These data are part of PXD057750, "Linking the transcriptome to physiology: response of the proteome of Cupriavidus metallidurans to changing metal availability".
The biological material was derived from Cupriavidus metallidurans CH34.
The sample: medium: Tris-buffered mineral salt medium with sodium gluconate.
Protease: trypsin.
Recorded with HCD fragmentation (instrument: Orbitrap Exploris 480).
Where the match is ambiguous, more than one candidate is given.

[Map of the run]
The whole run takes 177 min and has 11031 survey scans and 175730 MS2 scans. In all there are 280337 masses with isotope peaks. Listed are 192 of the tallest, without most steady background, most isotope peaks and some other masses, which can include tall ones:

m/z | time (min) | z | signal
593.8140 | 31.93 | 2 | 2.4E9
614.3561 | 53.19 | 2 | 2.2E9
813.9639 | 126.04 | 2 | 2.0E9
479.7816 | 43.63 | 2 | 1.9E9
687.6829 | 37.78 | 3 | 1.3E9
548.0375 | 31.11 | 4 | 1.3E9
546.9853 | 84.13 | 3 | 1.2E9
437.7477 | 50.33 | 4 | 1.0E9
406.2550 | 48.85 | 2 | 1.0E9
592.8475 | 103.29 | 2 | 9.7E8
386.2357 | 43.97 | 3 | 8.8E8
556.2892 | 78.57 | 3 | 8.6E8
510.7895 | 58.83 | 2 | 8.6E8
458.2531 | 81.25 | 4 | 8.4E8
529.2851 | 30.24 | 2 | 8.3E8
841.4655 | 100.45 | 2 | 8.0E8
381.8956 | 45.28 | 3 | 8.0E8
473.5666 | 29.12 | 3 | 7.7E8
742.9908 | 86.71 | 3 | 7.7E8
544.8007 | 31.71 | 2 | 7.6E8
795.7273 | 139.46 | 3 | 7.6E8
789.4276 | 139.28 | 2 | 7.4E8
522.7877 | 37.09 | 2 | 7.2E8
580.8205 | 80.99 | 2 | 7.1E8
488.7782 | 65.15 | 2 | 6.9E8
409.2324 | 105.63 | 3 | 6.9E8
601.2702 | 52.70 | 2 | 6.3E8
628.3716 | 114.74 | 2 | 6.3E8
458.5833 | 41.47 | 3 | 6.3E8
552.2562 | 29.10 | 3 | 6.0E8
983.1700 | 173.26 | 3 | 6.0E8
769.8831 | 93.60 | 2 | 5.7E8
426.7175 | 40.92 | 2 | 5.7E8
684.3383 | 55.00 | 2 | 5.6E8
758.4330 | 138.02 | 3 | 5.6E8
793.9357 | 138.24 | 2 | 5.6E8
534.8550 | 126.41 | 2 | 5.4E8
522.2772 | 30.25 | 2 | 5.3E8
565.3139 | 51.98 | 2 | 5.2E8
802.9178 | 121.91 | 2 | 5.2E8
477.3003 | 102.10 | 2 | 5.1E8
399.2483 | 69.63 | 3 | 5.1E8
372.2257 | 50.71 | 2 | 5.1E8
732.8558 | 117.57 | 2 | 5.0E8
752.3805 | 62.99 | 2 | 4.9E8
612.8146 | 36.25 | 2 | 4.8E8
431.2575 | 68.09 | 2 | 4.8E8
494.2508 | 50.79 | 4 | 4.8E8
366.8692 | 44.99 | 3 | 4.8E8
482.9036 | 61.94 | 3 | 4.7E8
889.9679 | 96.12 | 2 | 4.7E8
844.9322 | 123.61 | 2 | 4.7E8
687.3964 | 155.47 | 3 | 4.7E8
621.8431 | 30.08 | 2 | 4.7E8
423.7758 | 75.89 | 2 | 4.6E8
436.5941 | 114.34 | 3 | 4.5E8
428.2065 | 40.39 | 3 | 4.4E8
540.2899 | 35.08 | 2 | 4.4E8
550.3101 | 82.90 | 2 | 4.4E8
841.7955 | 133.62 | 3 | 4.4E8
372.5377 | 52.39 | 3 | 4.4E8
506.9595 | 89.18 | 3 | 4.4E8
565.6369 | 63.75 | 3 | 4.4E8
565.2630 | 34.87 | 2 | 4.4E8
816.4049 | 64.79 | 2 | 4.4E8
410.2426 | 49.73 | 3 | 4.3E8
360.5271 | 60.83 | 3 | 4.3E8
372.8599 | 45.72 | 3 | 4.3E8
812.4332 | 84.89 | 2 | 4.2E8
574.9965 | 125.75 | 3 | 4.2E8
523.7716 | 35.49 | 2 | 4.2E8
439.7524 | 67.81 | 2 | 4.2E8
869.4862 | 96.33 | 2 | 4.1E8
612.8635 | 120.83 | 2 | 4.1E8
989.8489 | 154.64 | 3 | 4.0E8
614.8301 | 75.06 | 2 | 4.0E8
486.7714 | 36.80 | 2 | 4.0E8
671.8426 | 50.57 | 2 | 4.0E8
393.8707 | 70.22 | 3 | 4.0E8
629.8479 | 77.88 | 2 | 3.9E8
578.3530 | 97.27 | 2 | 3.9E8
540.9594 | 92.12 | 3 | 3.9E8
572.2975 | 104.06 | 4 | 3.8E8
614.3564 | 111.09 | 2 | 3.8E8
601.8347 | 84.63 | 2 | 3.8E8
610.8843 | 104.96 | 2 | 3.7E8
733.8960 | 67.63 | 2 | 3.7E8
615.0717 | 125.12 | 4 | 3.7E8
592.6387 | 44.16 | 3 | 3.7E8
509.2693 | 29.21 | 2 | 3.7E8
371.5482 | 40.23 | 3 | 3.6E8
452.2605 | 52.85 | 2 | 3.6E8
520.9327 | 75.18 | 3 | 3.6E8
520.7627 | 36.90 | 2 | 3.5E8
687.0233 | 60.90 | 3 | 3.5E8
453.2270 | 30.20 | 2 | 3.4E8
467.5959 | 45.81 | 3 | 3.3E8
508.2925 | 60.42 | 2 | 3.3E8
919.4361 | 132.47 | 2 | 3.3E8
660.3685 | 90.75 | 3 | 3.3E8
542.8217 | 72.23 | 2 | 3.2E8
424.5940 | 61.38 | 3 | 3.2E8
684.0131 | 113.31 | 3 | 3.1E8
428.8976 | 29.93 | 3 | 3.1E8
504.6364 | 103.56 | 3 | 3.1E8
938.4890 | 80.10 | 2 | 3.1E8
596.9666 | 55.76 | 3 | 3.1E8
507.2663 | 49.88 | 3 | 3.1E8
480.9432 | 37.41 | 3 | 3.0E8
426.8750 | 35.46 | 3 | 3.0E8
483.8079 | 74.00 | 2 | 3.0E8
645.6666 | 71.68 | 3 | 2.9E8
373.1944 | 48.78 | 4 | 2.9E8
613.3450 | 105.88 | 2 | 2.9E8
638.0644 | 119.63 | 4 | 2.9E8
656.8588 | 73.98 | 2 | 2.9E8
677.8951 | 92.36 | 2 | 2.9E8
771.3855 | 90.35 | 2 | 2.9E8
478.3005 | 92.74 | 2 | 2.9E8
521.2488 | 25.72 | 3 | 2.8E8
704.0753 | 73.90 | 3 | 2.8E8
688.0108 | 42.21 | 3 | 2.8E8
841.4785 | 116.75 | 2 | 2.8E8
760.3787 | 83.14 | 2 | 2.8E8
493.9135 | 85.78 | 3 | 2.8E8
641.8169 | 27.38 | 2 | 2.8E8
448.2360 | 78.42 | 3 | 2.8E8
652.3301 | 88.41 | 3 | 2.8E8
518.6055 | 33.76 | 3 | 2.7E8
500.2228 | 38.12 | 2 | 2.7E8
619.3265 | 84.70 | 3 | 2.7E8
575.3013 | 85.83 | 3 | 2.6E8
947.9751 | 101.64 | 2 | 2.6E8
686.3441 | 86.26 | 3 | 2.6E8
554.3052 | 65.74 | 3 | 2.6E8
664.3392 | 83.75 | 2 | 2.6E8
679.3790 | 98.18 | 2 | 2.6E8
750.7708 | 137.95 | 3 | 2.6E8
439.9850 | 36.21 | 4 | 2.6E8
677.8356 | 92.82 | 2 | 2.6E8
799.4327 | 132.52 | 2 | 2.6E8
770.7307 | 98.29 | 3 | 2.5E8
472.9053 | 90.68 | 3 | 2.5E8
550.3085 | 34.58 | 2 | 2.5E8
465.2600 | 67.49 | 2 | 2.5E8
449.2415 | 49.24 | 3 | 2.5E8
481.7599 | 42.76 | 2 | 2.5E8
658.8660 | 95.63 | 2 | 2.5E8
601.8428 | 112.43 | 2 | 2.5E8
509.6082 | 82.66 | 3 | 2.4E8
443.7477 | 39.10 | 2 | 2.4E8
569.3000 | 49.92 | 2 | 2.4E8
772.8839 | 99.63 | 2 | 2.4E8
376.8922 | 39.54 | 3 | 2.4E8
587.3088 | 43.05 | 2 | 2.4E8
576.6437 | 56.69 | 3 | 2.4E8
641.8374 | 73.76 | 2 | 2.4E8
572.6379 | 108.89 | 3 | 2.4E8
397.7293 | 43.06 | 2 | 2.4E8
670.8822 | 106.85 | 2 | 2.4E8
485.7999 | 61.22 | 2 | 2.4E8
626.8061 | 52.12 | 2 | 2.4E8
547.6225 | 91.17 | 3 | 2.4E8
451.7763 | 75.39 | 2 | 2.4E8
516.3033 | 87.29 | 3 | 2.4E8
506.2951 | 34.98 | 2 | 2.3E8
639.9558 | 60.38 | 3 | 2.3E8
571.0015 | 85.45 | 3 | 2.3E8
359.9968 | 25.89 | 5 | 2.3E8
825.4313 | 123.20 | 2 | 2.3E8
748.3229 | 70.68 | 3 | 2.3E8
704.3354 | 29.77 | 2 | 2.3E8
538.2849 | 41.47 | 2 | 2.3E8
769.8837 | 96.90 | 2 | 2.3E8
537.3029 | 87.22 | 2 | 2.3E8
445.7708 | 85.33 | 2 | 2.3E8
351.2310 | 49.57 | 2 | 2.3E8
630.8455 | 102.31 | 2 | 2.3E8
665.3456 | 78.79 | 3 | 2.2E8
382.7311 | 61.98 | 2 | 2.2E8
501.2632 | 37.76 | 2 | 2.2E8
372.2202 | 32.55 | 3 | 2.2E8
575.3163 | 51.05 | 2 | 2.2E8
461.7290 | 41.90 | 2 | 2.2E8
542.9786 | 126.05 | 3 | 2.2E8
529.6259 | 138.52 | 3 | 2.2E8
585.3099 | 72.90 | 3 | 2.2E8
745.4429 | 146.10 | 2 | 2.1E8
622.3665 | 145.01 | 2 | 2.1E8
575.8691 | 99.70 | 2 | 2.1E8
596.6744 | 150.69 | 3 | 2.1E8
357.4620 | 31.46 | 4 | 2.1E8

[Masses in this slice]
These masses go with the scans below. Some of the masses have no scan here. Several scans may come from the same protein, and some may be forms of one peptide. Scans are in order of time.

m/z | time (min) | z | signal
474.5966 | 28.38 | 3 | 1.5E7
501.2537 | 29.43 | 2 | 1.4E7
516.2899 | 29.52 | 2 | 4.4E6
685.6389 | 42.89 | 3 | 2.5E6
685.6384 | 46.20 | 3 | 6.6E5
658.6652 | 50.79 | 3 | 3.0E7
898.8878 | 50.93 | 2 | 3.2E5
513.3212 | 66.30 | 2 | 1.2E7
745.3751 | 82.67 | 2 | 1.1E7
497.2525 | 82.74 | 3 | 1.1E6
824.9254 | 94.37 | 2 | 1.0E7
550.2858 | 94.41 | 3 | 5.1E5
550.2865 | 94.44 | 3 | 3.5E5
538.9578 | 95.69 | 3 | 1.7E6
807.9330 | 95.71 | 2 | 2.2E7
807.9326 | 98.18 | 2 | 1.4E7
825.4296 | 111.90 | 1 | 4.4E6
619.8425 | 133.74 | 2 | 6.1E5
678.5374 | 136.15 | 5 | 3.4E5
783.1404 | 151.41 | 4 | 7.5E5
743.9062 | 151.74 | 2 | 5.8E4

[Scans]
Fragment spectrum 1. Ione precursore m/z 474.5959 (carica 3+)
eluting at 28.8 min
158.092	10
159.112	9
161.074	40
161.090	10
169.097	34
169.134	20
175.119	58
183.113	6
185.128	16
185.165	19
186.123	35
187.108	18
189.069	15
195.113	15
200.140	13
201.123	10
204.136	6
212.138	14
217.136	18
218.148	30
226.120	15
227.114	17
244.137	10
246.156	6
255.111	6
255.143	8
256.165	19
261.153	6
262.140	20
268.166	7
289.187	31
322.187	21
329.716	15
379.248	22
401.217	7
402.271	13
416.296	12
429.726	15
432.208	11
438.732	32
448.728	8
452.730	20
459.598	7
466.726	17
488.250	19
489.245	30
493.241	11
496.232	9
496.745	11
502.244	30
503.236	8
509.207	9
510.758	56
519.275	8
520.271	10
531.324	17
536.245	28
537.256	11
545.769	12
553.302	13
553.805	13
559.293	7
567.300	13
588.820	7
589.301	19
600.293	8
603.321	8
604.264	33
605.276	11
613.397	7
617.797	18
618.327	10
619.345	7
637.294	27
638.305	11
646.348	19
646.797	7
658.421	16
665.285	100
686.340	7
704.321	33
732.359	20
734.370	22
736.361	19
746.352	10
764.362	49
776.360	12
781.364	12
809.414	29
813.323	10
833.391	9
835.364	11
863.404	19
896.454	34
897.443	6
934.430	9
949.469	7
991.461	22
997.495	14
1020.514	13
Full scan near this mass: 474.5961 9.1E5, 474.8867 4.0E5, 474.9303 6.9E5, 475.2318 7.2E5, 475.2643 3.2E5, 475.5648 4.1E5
Ranking:
1. SRYEEVK[Carbamidomethyl]AIAAK: highly likely
Source protein: Betaine-aldehyde dehydrogenase (betB, Q1LN16)
Assignments:
y2+: 218.15
y3+: 289.19
y4+: 402.27
y6+: 658.42
y6++: 329.72
y7++: 379.25
b2+: 244.14
b4+: 536.25
b5+: 665.29
b6+: 764.36
b7+: 949.47
b8+: 1020.51
b8++: 510.76
b9++: 567.30
y2-H2O+: 200.14
y2-NH3+: 201.12
b2-NH3+: 227.11
b6-H2O+: 746.35
b7-NH3++: 466.73
b8-NH3++: 502.24
a5+: 637.29
a6+: 736.36
int. AIA: 256.17

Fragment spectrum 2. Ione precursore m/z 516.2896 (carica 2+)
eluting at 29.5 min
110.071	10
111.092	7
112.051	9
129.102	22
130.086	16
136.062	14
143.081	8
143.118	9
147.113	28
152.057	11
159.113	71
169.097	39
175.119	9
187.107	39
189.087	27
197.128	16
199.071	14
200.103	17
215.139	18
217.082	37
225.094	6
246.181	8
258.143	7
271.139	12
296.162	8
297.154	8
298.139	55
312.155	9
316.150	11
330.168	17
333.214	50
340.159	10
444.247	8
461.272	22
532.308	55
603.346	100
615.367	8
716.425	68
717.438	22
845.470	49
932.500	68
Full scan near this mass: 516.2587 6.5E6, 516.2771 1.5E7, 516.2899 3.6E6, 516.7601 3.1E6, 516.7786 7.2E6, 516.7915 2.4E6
Ranking:
1. VSELAAQSVK: almost certain
Source protein: Betaine-aldehyde dehydrogenase (betB, Q1LN16)
Assignments:
y1+: 147.11
y2+: 246.18
y3+: 333.21
y4+: 461.27
y5+: 532.31
y6+: 603.35
y7+: 716.43
y8+: 845.47
y9+: 932.50
b2+: 187.11
b3+: 316.15
y1-H2O+: 129.10
y1-NH3+: 130.09
y4-NH3+: 444.25
y5-NH3++: 258.14
b2-H2O+: 169.10
b3-H2O+: 298.14
a2+: 159.11
int. AA: 143.08
int. SE-CO: 189.09
int. SE-H2O: 199.07
int. AQ: 200.10
int. SE: 217.08
int. AAQ: 271.14

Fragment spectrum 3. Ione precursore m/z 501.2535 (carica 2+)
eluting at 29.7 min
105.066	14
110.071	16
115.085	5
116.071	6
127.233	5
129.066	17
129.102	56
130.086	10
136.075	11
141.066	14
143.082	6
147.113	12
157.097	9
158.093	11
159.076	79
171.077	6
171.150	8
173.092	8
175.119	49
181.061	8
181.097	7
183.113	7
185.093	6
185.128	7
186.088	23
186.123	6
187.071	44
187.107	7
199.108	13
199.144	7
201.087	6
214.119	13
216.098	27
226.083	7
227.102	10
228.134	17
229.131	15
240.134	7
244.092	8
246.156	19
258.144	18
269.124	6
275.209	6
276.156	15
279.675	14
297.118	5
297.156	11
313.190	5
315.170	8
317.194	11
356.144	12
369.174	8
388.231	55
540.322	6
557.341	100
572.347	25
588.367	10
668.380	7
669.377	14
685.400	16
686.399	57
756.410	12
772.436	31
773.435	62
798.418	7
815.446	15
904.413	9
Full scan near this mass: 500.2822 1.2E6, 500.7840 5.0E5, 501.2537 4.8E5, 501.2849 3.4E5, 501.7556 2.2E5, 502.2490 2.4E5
Ranking:
1. DAENAIAAAR: almost certain
Source protein: Betaine-aldehyde dehydrogenase (betB, Q1LN16)
Assignments:
y1+: 175.12
y2+: 246.16
y3+: 317.19
y4+: 388.23
y6+: 572.35
y7+: 686.40
y8+: 815.45
b2+: 187.07
y1-NH3+: 158.09
y2-NH3+: 229.13
y7-NH3+: 669.38
y8-NH3+: 798.42
a2+: 159.08
int. AAA: 214.12
Looks chimeric with: AGVSQPTIAR (2+, m/z 500.28): b2+ 129.07, b3+ 228.13, y5+ 557.34, y6+ 685.40, y7+ 772.44

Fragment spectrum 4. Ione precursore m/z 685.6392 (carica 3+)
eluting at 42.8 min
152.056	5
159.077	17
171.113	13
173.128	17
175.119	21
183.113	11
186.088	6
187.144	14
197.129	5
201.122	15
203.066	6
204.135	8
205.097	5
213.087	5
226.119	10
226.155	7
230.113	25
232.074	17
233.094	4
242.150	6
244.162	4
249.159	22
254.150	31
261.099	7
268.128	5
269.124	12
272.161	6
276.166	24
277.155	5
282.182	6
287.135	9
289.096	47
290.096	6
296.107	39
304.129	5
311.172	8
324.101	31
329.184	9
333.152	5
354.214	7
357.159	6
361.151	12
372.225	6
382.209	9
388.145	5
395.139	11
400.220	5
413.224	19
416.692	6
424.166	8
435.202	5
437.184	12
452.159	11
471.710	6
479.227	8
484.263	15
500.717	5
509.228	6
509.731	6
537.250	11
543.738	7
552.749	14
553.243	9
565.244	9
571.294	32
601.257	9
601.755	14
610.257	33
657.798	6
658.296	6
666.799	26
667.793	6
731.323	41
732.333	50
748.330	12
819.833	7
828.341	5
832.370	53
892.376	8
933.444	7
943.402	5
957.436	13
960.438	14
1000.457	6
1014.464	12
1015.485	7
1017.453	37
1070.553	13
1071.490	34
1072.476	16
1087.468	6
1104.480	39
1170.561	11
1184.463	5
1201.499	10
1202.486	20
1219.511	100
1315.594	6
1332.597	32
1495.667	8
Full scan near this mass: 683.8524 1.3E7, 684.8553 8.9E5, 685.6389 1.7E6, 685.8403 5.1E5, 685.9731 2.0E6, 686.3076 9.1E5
Ranking:
1. GTIGAC[Carbamidomethyl]YLN[Deamidated]SGQTC[Carbamidomethyl]SAHTR: almost certain
Source protein: Betaine-aldehyde dehydrogenase (betB, Q1LN16)
Assignments:
y1+: 175.12
y2+: 276.17
y3+: 413.22
y4+: 484.26
y5+: 571.29
y6+: 731.32
y7+: 832.37
y7++: 416.69
y8+: 960.44
y9+: 1017.45
y9++: 509.23
y10+: 1104.48
y10++: 552.75
y11+: 1219.51
y11++: 610.26
y12+: 1332.60
y12++: 666.80
y13+: 1495.67
y13++: 748.33
y14++: 828.34
y16++: 892.38
b2+: 159.08
b3+: 272.16
b4+: 329.18
b5+: 400.22
y6-H2O++: 357.16
y8-NH3+: 943.40
y8-H2O++: 471.71
y9-NH3++: 500.72
y10-NH3+: 1087.47
y10-H2O++: 543.74
y11-H2O+: 1201.50
y11-NH3+: 1202.49
y11-H2O++: 601.26
y11-NH3++: 601.76
y12-NH3+: 1315.59
y12-H2O++: 657.80
y12-NH3++: 658.30
y14-NH3++: 819.83
b3-H2O+: 254.15
b4-H2O+: 311.17
b5-H2O+: 382.21
a3+: 244.16
a5+: 372.23
int. IG: 171.11
int. GQ: 186.09
int. N[Deamidated]S: 203.07
int. QT: 230.11
int. AC[Carbamidomethyl]: 232.07
int. IGA: 242.15
int. YL-CO: 249.16
int. GQT-H2O: 269.12
int. YL: 277.16
int. GQT: 287.14
int. GAC[Carbamidomethyl]: 289.10
int. C[Carbamidomethyl]Y-CO: 296.11
int. C[Carbamidomethyl]Y: 324.10
int. N[Deamidated]SGQ: 388.15
int. AC[Carbamidomethyl]Y: 395.14
int. C[Carbamidomethyl]YL: 437.18
int. GAC[Carbamidomethyl]Y: 452.16
y9++ M+1: 509.73

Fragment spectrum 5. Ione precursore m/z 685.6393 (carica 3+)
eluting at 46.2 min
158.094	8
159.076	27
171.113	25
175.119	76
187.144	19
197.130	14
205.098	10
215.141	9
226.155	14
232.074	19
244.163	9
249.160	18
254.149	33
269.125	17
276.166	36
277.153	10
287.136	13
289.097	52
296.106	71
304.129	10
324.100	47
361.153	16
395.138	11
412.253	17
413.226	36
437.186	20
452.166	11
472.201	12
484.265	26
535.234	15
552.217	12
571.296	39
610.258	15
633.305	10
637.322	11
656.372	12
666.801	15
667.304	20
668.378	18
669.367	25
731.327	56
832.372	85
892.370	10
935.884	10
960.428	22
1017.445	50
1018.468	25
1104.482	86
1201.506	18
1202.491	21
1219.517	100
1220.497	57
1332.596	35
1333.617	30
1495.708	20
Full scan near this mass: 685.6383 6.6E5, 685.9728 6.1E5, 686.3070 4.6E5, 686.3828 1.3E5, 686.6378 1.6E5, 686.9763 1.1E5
The same precursor as scan 4, but 3 min later. The peaks in common include scan 4's y8+, y9+, y10+, y11+, y11++, y12+, y12++ and y16++.
Ranking:
1. GTIGAC[Carbamidomethyl]YLN[Deamidated]SGQTC[Carbamidomethyl]SAHTR: almost certain
Source protein: Betaine-aldehyde dehydrogenase (betB, Q1LN16)
Assignments:
y1+: 175.12
y2+: 276.17
y3+: 413.23
y4+: 484.27
y5+: 571.30
y6+: 731.33
y7+: 832.37
y8+: 960.43
y9+: 1017.45
y10+: 1104.48
y11+: 1219.52
y11++: 610.26
y12+: 1332.60
y12++: 666.80
y16++: 892.37
b2+: 159.08
y1-NH3+: 158.09
y8-NH3++: 472.20
y11-H2O+: 1201.51
y11-NH3+: 1202.49
b3-H2O+: 254.15
a3+: 244.16
int. IG: 171.11
int. AC[Carbamidomethyl]: 232.07
int. YL-CO: 249.16
int. GQT-H2O: 269.13
int. YL: 277.15
int. GQT: 287.14
int. GAC[Carbamidomethyl]: 289.10
int. C[Carbamidomethyl]Y-CO: 296.11
int. C[Carbamidomethyl]Y: 324.10
int. AC[Carbamidomethyl]Y: 395.14
int. C[Carbamidomethyl]YL: 437.19
y12++ M+1: 667.30

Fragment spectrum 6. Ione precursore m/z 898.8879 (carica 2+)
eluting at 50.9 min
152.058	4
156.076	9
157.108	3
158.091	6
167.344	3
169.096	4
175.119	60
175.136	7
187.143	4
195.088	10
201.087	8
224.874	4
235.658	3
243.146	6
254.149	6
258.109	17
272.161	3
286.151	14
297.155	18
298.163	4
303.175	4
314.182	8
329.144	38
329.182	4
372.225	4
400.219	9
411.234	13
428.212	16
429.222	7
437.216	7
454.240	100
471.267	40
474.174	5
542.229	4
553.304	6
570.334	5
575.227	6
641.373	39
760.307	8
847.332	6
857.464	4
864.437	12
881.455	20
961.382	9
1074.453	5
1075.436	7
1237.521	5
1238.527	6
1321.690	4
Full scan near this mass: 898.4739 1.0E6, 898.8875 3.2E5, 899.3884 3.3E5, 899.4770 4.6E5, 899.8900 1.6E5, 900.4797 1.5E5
Compared with scan 4, the neutral mass is about 258.13 Da lighter. Recurring here: scan 4's b3+, b4+ and b5+. Moved by the same mass: scan 4's y11+ to 961.38 (y9+ here), y12+ to 1074.45 (y10+ here), y13+ to 1237.52 (y11+ here).
Ranking:
1. GTIGAC[Carbamidomethyl]YLNSGQTC[Carbamidomethyl]SAH: highly likely
Source protein: Betaine-aldehyde dehydrogenase (betB, Q1LN16)
Assignments:
y1+: 156.08
y4+: 474.17
y5+: 575.23
y7+: 760.31
y8+: 847.33
y9+: 961.38
y10+: 1074.45
y11+: 1237.52
b3+: 272.16
b4+: 329.18
b5+: 400.22
b3-H2O+: 254.15
b6-H2O+: 542.23
a5+: 372.23
y11+ M+1: 1238.53

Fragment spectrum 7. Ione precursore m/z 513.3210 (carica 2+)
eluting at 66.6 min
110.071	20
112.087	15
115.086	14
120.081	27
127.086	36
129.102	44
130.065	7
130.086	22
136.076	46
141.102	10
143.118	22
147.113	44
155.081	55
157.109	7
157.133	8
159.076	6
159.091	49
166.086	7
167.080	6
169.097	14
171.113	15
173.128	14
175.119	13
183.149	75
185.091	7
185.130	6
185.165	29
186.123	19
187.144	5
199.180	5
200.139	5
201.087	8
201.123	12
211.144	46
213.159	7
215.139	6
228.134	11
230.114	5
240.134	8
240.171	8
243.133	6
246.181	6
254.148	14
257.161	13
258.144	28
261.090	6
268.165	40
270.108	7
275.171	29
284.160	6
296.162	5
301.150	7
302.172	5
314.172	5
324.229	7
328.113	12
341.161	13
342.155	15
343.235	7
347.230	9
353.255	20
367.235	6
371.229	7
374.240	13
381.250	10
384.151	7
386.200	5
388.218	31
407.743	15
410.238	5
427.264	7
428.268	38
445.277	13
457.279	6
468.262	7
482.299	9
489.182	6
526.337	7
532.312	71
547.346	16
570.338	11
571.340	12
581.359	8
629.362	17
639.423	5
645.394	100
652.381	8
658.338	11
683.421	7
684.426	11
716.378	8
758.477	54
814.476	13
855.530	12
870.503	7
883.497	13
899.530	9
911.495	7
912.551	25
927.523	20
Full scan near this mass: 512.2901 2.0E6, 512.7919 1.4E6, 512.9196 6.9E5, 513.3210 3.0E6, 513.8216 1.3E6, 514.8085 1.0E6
Ranking:
1. LGPLISAVQK: almost certain
Source protein: Betaine-aldehyde dehydrogenase (betB, Q1LN16)
Assignments:
y1+: 147.11
y2+: 275.17
y3+: 374.24
y4+: 445.28
y5+: 532.31
y6+: 645.39
y7+: 758.48
y8+: 855.53
y8++: 428.27
y9+: 912.55
b2+: 171.11
b3+: 268.17
b4+: 381.25
y1-H2O+: 129.10
y1-NH3+: 130.09
y2-H2O+: 257.16
y2-NH3+: 258.14
y4-H2O+: 427.26
y7-NH3++: 371.23
a2+: 143.12
a3+: 240.17
a4+: 353.26
int. PLI: 324.23
int. PLISA: 482.30

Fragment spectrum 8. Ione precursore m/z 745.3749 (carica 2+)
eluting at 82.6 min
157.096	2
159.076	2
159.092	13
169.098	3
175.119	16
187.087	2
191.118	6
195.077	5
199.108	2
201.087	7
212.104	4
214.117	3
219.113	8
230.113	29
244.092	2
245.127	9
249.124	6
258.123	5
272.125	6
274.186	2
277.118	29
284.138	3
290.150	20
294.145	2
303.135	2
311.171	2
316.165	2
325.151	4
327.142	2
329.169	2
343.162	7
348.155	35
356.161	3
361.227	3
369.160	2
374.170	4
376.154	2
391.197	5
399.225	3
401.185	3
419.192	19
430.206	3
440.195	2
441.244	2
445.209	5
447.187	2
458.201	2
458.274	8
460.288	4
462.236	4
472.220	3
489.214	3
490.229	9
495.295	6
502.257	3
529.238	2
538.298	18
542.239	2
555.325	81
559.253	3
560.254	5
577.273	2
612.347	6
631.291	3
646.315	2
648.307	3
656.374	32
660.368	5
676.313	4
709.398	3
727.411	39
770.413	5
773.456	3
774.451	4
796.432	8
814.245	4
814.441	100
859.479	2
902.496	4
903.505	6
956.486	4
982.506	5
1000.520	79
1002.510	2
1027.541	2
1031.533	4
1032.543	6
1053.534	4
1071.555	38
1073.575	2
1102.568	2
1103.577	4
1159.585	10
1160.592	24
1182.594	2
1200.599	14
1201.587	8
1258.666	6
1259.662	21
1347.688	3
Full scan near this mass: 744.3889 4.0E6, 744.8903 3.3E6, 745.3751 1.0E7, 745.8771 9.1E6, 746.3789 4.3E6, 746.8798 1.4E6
Ranking:
1. AAFEAWSATPPSVR: almost certain
Source protein: Betaine-aldehyde dehydrogenase (betB, Q1LN16)
Assignments:
y1+: 175.12
y2+: 274.19
y4+: 458.27
y5+: 555.33
y6+: 656.37
y7+: 727.41
y8+: 814.44
y9+: 1000.52
y10+: 1071.56
y11+: 1200.60
b3+: 290.15
b4+: 419.19
b5+: 490.23
b6+: 676.31
y4-NH3+: 441.24
y5-NH3+: 538.30
y7-H2O+: 709.40
y8-H2O+: 796.43
y9-H2O+: 982.51
y11-H2O+: 1182.59
b4-H2O+: 401.19
b5-H2O+: 472.22
a4+: 391.20
a5+: 462.24
int. SA: 159.08
int. AF-CO: 191.12
int. TP: 199.11
int. EA: 201.09
int. AF: 219.11
int. FE-CO: 249.12
int. AW: 258.12
int. FE: 277.12
int. AFE: 348.16
immonium W: 159.09

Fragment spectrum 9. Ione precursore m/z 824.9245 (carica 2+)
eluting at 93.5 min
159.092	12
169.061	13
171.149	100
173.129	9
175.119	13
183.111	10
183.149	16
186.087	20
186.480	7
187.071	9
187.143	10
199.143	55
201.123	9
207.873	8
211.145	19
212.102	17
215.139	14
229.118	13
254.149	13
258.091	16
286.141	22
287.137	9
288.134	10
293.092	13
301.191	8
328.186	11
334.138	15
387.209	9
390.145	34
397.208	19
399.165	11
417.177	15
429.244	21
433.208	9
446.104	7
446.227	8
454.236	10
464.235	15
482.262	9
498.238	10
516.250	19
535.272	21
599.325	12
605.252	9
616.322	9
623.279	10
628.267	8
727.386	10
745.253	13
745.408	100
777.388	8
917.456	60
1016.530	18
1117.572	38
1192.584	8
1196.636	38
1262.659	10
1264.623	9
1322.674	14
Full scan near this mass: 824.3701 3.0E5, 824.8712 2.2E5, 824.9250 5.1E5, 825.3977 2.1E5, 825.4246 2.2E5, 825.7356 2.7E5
Ranking:
1. VVEGFTVGDPLADTTK: almost certain
Source protein: Betaine-aldehyde dehydrogenase (betB, Q1LN16)
Assignments:
y4+: 464.24
y5+: 535.27
y7+: 745.41
y9+: 917.46
y10+: 1016.53
y11+: 1117.57
b2+: 199.14
b3+: 328.19
y4-H2O+: 446.23
a2+: 171.15
int. EG-H2O: 169.06
int. TV-CO: 173.13
int. TV-H2O: 183.11
int. PL-CO: 183.15
int. EG: 187.07
int. TV: 201.12
int. PL: 211.15
int. VE: 229.12
int. VEG: 286.14
int. EGF: 334.14
int. DPLA: 397.21
int. VEGF: 433.21

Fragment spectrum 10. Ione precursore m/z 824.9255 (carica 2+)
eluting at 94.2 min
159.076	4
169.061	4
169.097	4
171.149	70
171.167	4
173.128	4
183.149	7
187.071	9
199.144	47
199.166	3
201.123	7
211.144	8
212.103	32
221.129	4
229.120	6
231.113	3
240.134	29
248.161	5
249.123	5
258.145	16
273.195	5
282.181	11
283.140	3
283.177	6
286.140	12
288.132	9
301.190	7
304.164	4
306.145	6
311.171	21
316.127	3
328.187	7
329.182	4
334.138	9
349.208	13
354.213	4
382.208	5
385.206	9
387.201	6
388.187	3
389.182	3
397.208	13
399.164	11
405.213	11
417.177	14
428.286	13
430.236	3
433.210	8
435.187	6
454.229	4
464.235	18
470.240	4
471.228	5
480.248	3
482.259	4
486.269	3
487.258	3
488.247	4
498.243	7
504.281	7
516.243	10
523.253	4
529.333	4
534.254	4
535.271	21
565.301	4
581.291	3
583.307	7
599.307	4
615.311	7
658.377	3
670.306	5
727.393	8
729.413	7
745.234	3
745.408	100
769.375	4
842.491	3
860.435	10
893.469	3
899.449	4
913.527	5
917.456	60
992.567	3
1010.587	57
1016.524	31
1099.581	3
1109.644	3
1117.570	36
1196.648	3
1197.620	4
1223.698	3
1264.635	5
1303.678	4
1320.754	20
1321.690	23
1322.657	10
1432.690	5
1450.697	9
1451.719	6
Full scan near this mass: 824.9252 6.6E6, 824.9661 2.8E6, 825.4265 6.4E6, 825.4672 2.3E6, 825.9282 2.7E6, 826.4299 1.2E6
The same precursor as scan 9. The peaks in common include scan 9's b2+, b3+, y4+, y5+, y7+, y9+, y10+ and y11+.
Ranking:
1. VVEGFTVGDPLADTTK: almost certain
Source protein: Betaine-aldehyde dehydrogenase (betB, Q1LN16)
Assignments:
y2+: 248.16
y3+: 349.21
y4+: 464.24
y5+: 535.27
y7+: 745.41
y8+: 860.44
y9+: 917.46
y10+: 1016.52
y11+: 1117.57
y12+: 1264.64
y14+: 1450.70
b2+: 199.14
b3+: 328.19
b4+: 385.21
y7-H2O+: 727.39
y9-H2O+: 899.45
y14-H2O+: 1432.69
b6-H2O+: 615.31
a2+: 171.15
int. EG-H2O: 169.06
int. TV-CO: 173.13
int. PL-CO: 183.15
int. EG: 187.07
int. TV: 201.12
int. PL: 211.14
int. FT-CO: 221.13
int. VE: 229.12
int. FT-H2O: 231.11
int. FT: 249.12
int. PLA: 282.18
int. VEG: 286.14
int. GFT-H2O: 288.13
int. GFT: 306.15
int. EGF-H2O: 316.13
int. EGF: 334.14
int. DPLA: 397.21
int. GFTV: 405.21
int. VEGF: 433.21
int. EGFT: 435.19
int. PLADTT: 599.31
Looks chimeric with: ASVAPNVPALAETPALK (2+, m/z 824.97): b2+ 159.08, b3+ 258.15, b4+ 329.18, y4+ 428.29, y5+ 529.33, y6+ 658.38, y7+ 729.41, y8+ 842.49, y9+ 913.53, y10+ 1010.59, y12+ 1223.70, y13+ 1320.75

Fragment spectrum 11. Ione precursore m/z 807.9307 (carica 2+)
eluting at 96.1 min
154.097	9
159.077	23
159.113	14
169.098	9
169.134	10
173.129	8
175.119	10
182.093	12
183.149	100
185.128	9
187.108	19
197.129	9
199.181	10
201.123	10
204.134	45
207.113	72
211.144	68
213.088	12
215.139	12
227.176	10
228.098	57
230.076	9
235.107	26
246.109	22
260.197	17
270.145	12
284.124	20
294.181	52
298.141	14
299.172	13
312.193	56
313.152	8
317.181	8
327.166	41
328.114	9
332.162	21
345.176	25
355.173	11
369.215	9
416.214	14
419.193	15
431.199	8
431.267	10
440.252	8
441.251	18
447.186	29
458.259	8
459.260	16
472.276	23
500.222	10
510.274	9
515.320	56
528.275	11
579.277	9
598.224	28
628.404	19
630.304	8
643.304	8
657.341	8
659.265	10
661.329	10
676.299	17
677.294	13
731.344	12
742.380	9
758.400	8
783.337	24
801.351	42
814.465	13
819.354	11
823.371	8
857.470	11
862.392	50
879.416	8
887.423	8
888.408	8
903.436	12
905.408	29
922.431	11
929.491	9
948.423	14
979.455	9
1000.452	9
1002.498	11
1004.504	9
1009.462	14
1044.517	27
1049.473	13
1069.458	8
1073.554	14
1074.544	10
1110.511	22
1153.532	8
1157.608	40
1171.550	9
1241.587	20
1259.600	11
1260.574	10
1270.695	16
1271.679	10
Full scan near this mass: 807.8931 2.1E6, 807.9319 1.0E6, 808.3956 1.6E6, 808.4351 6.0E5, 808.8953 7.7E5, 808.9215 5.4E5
Ranking:
1. SASVILDDADLPTAVK: almost certain
Source protein: Betaine-aldehyde dehydrogenase (betB, Q1LN16)
Assignments:
y5+: 515.32
y6+: 628.40
y8+: 814.47
y9+: 929.49
y10+: 1044.52
y11+: 1157.61
y12+: 1270.70
b2+: 159.08
b3+: 246.11
b4+: 345.18
b5+: 458.26
b3-H2O+: 228.10
b4-H2O+: 327.17
b5-H2O+: 440.25
a4+: 317.18
int. PTA: 270.15
int. LPT-H2O: 294.18
int. LPT: 312.19
int. PTAV: 369.22

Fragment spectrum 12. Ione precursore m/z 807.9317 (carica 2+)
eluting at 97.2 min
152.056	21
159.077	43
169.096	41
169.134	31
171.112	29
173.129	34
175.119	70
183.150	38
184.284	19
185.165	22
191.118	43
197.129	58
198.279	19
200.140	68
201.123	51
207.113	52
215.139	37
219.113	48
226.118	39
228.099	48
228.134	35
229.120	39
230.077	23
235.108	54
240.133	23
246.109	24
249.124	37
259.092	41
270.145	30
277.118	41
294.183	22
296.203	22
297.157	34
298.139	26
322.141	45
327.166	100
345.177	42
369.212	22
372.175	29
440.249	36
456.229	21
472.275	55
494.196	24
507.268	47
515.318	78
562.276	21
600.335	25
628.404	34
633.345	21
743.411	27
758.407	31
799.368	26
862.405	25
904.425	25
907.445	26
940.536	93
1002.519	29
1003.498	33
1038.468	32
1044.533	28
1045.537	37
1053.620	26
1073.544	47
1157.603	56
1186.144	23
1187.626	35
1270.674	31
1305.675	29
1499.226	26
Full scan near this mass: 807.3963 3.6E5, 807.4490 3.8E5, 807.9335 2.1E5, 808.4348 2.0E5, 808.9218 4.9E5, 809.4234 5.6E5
Same precursor as scan 11. Recurring here: that scan's b2+, b3+, b4+, y5+, y6+, y10+, y11+ and y12+.
Ranking:
1. SASVILDDADLPTAVK: highly likely
Source protein: Betaine-aldehyde dehydrogenase (betB, Q1LN16)
Assignments:
y5+: 515.32
y6+: 628.40
y10+: 1044.53
y11+: 1157.60
y12+: 1270.67
b2+: 159.08
b3+: 246.11
b4+: 345.18
b3-H2O+: 228.10
b4-H2O+: 327.17
b5-H2O+: 440.25
int. PTA: 270.15
int. PTAV: 369.21
y10+ M+1: 1045.54

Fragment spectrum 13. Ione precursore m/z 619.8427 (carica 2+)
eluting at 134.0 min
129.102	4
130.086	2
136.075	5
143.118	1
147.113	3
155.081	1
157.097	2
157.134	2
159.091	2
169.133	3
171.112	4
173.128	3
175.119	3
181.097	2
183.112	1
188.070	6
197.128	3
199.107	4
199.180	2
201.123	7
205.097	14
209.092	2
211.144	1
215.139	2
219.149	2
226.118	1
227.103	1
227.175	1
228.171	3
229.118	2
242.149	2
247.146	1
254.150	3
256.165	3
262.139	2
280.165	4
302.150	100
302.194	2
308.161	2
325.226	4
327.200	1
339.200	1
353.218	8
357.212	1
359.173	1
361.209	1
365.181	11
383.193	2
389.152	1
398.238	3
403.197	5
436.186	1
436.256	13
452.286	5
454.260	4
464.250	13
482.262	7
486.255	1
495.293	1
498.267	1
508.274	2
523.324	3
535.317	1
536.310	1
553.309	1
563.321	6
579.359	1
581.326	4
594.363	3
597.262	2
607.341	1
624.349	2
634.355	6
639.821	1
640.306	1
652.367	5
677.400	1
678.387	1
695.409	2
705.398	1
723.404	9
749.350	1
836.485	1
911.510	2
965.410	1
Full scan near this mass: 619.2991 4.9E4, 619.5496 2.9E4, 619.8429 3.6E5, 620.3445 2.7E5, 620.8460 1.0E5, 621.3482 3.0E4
Ranking:
1. EPVGVVAAITPW: almost certain
Source protein: Betaine-aldehyde dehydrogenase (betB, Q1LN16)
Assignments:
y1+: 205.10
y2+: 302.15
y3+: 403.20
b2+: 227.10
b4+: 383.19
b5+: 482.26
b6+: 581.33
b7+: 652.37
b8+: 723.40
b9+: 836.49
y4-H2O+: 498.27
b2-H2O+: 209.09
b3-H2O+: 308.16
b4-H2O+: 365.18
b5-H2O+: 464.25
b6-H2O+: 563.32
b7-H2O+: 634.36
b8-H2O+: 705.40
a2+: 199.11
a8+: 695.41
int. VG-CO: 129.10
int. VA-CO: 143.12
int. VG: 157.10
int. PV-CO: 169.13
int. VA: 171.11
int. PV: 197.13
int. IT: 215.14
int. VAA: 242.15
int. PVG: 254.15
int. VGV: 256.17
int. GVVA: 327.20
int. PVGV: 353.22
int. AAIT: 357.21
int. PVGVV: 452.29
int. PVGVVA: 523.32
immonium W: 159.09

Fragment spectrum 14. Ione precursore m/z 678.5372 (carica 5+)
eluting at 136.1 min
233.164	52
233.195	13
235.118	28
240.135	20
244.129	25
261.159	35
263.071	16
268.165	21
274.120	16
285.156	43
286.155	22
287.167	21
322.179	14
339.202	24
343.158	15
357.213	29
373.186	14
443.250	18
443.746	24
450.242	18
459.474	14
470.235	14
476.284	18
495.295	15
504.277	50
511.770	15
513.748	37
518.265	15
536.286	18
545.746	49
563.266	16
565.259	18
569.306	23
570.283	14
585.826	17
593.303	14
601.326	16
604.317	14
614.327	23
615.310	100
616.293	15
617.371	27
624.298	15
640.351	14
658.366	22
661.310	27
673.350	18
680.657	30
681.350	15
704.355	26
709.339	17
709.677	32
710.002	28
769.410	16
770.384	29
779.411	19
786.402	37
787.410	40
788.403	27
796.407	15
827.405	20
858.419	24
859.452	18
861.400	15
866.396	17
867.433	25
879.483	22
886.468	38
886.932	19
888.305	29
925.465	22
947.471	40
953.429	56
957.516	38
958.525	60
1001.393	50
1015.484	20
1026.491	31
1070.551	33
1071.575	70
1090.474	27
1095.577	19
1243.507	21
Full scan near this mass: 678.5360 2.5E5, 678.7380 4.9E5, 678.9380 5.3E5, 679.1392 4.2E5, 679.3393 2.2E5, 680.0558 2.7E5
Ranking:
1. DKLFIN[Deamidated]GSWVTPHGTGFIDVIHSATEDVM[Oxidation]GK: highly likely
Source protein: Betaine-aldehyde dehydrogenase (betB, Q1LN16)
Assignments:
y4+: 450.24
y5+: 565.26
y8+: 866.40
y9+: 953.43
y10+: 1090.47
y10++: 545.75
y13++: 709.34
y19++: 1015.48
y20+++: 709.68
y24+++: 867.43
b2+: 244.13
b3+: 357.21
b4+: 504.28
b5+: 617.37
y10-CH4SO+: 1026.49
y10-CH4SO++: 513.75
b3-H2O+: 339.20
b8-H2O+: 858.42
a4+: 476.28
int. SWV: 373.19

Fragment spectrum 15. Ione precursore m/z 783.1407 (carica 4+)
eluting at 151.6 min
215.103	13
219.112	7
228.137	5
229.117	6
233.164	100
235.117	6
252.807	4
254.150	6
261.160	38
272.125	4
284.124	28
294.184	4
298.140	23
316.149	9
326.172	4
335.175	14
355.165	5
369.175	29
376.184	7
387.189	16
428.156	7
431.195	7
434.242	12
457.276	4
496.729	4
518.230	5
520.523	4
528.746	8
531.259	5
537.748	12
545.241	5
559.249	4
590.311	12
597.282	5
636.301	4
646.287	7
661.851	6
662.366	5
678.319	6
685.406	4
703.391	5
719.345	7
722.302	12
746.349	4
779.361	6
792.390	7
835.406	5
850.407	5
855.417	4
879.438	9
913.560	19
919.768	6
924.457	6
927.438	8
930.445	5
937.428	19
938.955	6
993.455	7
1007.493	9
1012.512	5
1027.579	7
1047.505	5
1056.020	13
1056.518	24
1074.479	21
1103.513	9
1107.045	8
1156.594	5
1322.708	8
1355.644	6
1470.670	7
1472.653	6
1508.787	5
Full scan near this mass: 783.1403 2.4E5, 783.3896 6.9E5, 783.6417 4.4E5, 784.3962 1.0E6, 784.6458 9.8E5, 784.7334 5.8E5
Ranking:
1. LFIN[Deamidated]GSWVTPHGTGFIDVIHSATEDVMGK: highly likely
Source protein: Betaine-aldehyde dehydrogenase (betB, Q1LN16)
Assignments:
y3+: 335.18
y4+: 434.24
y6+: 678.32
y7+: 779.36
y8+: 850.41
y9+: 937.43
y10+: 1074.48
y10++: 537.75
y18++: 938.96
y19++: 1007.49
y20++: 1056.02
b2+: 261.16
y5-H2O+: 531.26
y10-H2O++: 528.75
y18-NH3++: 930.45
y20-NH3++: 1047.51
a2+: 233.16
int. FIN[Deamidated]: 376.18
int. PHGTGF: 597.28
y20++ M+1: 1056.52

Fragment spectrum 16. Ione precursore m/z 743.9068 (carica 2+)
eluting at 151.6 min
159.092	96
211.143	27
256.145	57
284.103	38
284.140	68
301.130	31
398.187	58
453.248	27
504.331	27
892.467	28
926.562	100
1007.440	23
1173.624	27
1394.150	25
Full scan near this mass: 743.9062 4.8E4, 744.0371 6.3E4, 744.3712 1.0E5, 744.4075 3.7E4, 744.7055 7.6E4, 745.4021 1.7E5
Ranking:
1. PWNYPLNQITLK: more likely than not
Source protein: Betaine-aldehyde dehydrogenase (betB, Q1LN16), if the peptide is right
Assignments:
y8+: 926.56
b2+: 284.14
b3+: 398.19
a2+: 256.15
int. PL: 211.14
int. WN: 301.13
int. PLNQ: 453.25
immonium W: 159.09

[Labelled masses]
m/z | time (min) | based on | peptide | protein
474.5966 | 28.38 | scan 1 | SRYEEVK[Carbamidomethyl]AIAAK | betB
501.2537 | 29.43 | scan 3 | DAENAIAAAR | betB
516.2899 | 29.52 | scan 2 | VSELAAQSVK | betB
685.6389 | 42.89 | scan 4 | GTIGAC[Carbamidomethyl]YLN[Deamidated]SGQTC[Carbamidomethyl]SAHTR | betB
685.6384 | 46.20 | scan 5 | GTIGAC[Carbamidomethyl]YLN[Deamidated]SGQTC[Carbamidomethyl]SAHTR | betB
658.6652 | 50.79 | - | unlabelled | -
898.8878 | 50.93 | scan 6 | GTIGAC[Carbamidomethyl]YLNSGQTC[Carbamidomethyl]SAH | betB
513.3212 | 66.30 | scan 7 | LGPLISAVQK | betB
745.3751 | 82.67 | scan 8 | AAFEAWSATPPSVR | betB
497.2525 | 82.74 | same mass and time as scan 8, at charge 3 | AAFEAWSATPPSVR | betB
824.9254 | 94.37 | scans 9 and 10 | VVEGFTVGDPLADTTK | betB
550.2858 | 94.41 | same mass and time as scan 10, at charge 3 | VVEGFTVGDPLADTTK | betB
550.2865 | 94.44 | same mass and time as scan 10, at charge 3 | VVEGFTVGDPLADTTK | betB
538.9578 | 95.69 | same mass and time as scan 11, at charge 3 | SASVILDDADLPTAVK | betB
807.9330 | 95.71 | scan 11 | SASVILDDADLPTAVK | betB
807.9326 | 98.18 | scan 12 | SASVILDDADLPTAVK | betB
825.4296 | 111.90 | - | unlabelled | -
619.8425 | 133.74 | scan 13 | EPVGVVAAITPW | betB
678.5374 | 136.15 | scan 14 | DKLFIN[Deamidated]GSWVTPHGTGFIDVIHSATEDVM[Oxidation]GK | betB
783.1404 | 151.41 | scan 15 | LFIN[Deamidated]GSWVTPHGTGFIDVIHSATEDVMGK | betB
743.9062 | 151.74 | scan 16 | PWNYPLNQITLK (uncertain) | betB, if the peptide is right

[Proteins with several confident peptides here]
- Scans 1, 2, 3, 4, 5, 6, 7, 8, 9, 10, 11, 12, 13, 14 and 15: 12 peptides of Betaine-aldehyde dehydrogenase (betB, Q1LN16). These scans cover residues 5-35, 43-66, 135-146, 231-240, 250-284 and 290-327 of its 476 residues. Scan 16 may belong here too.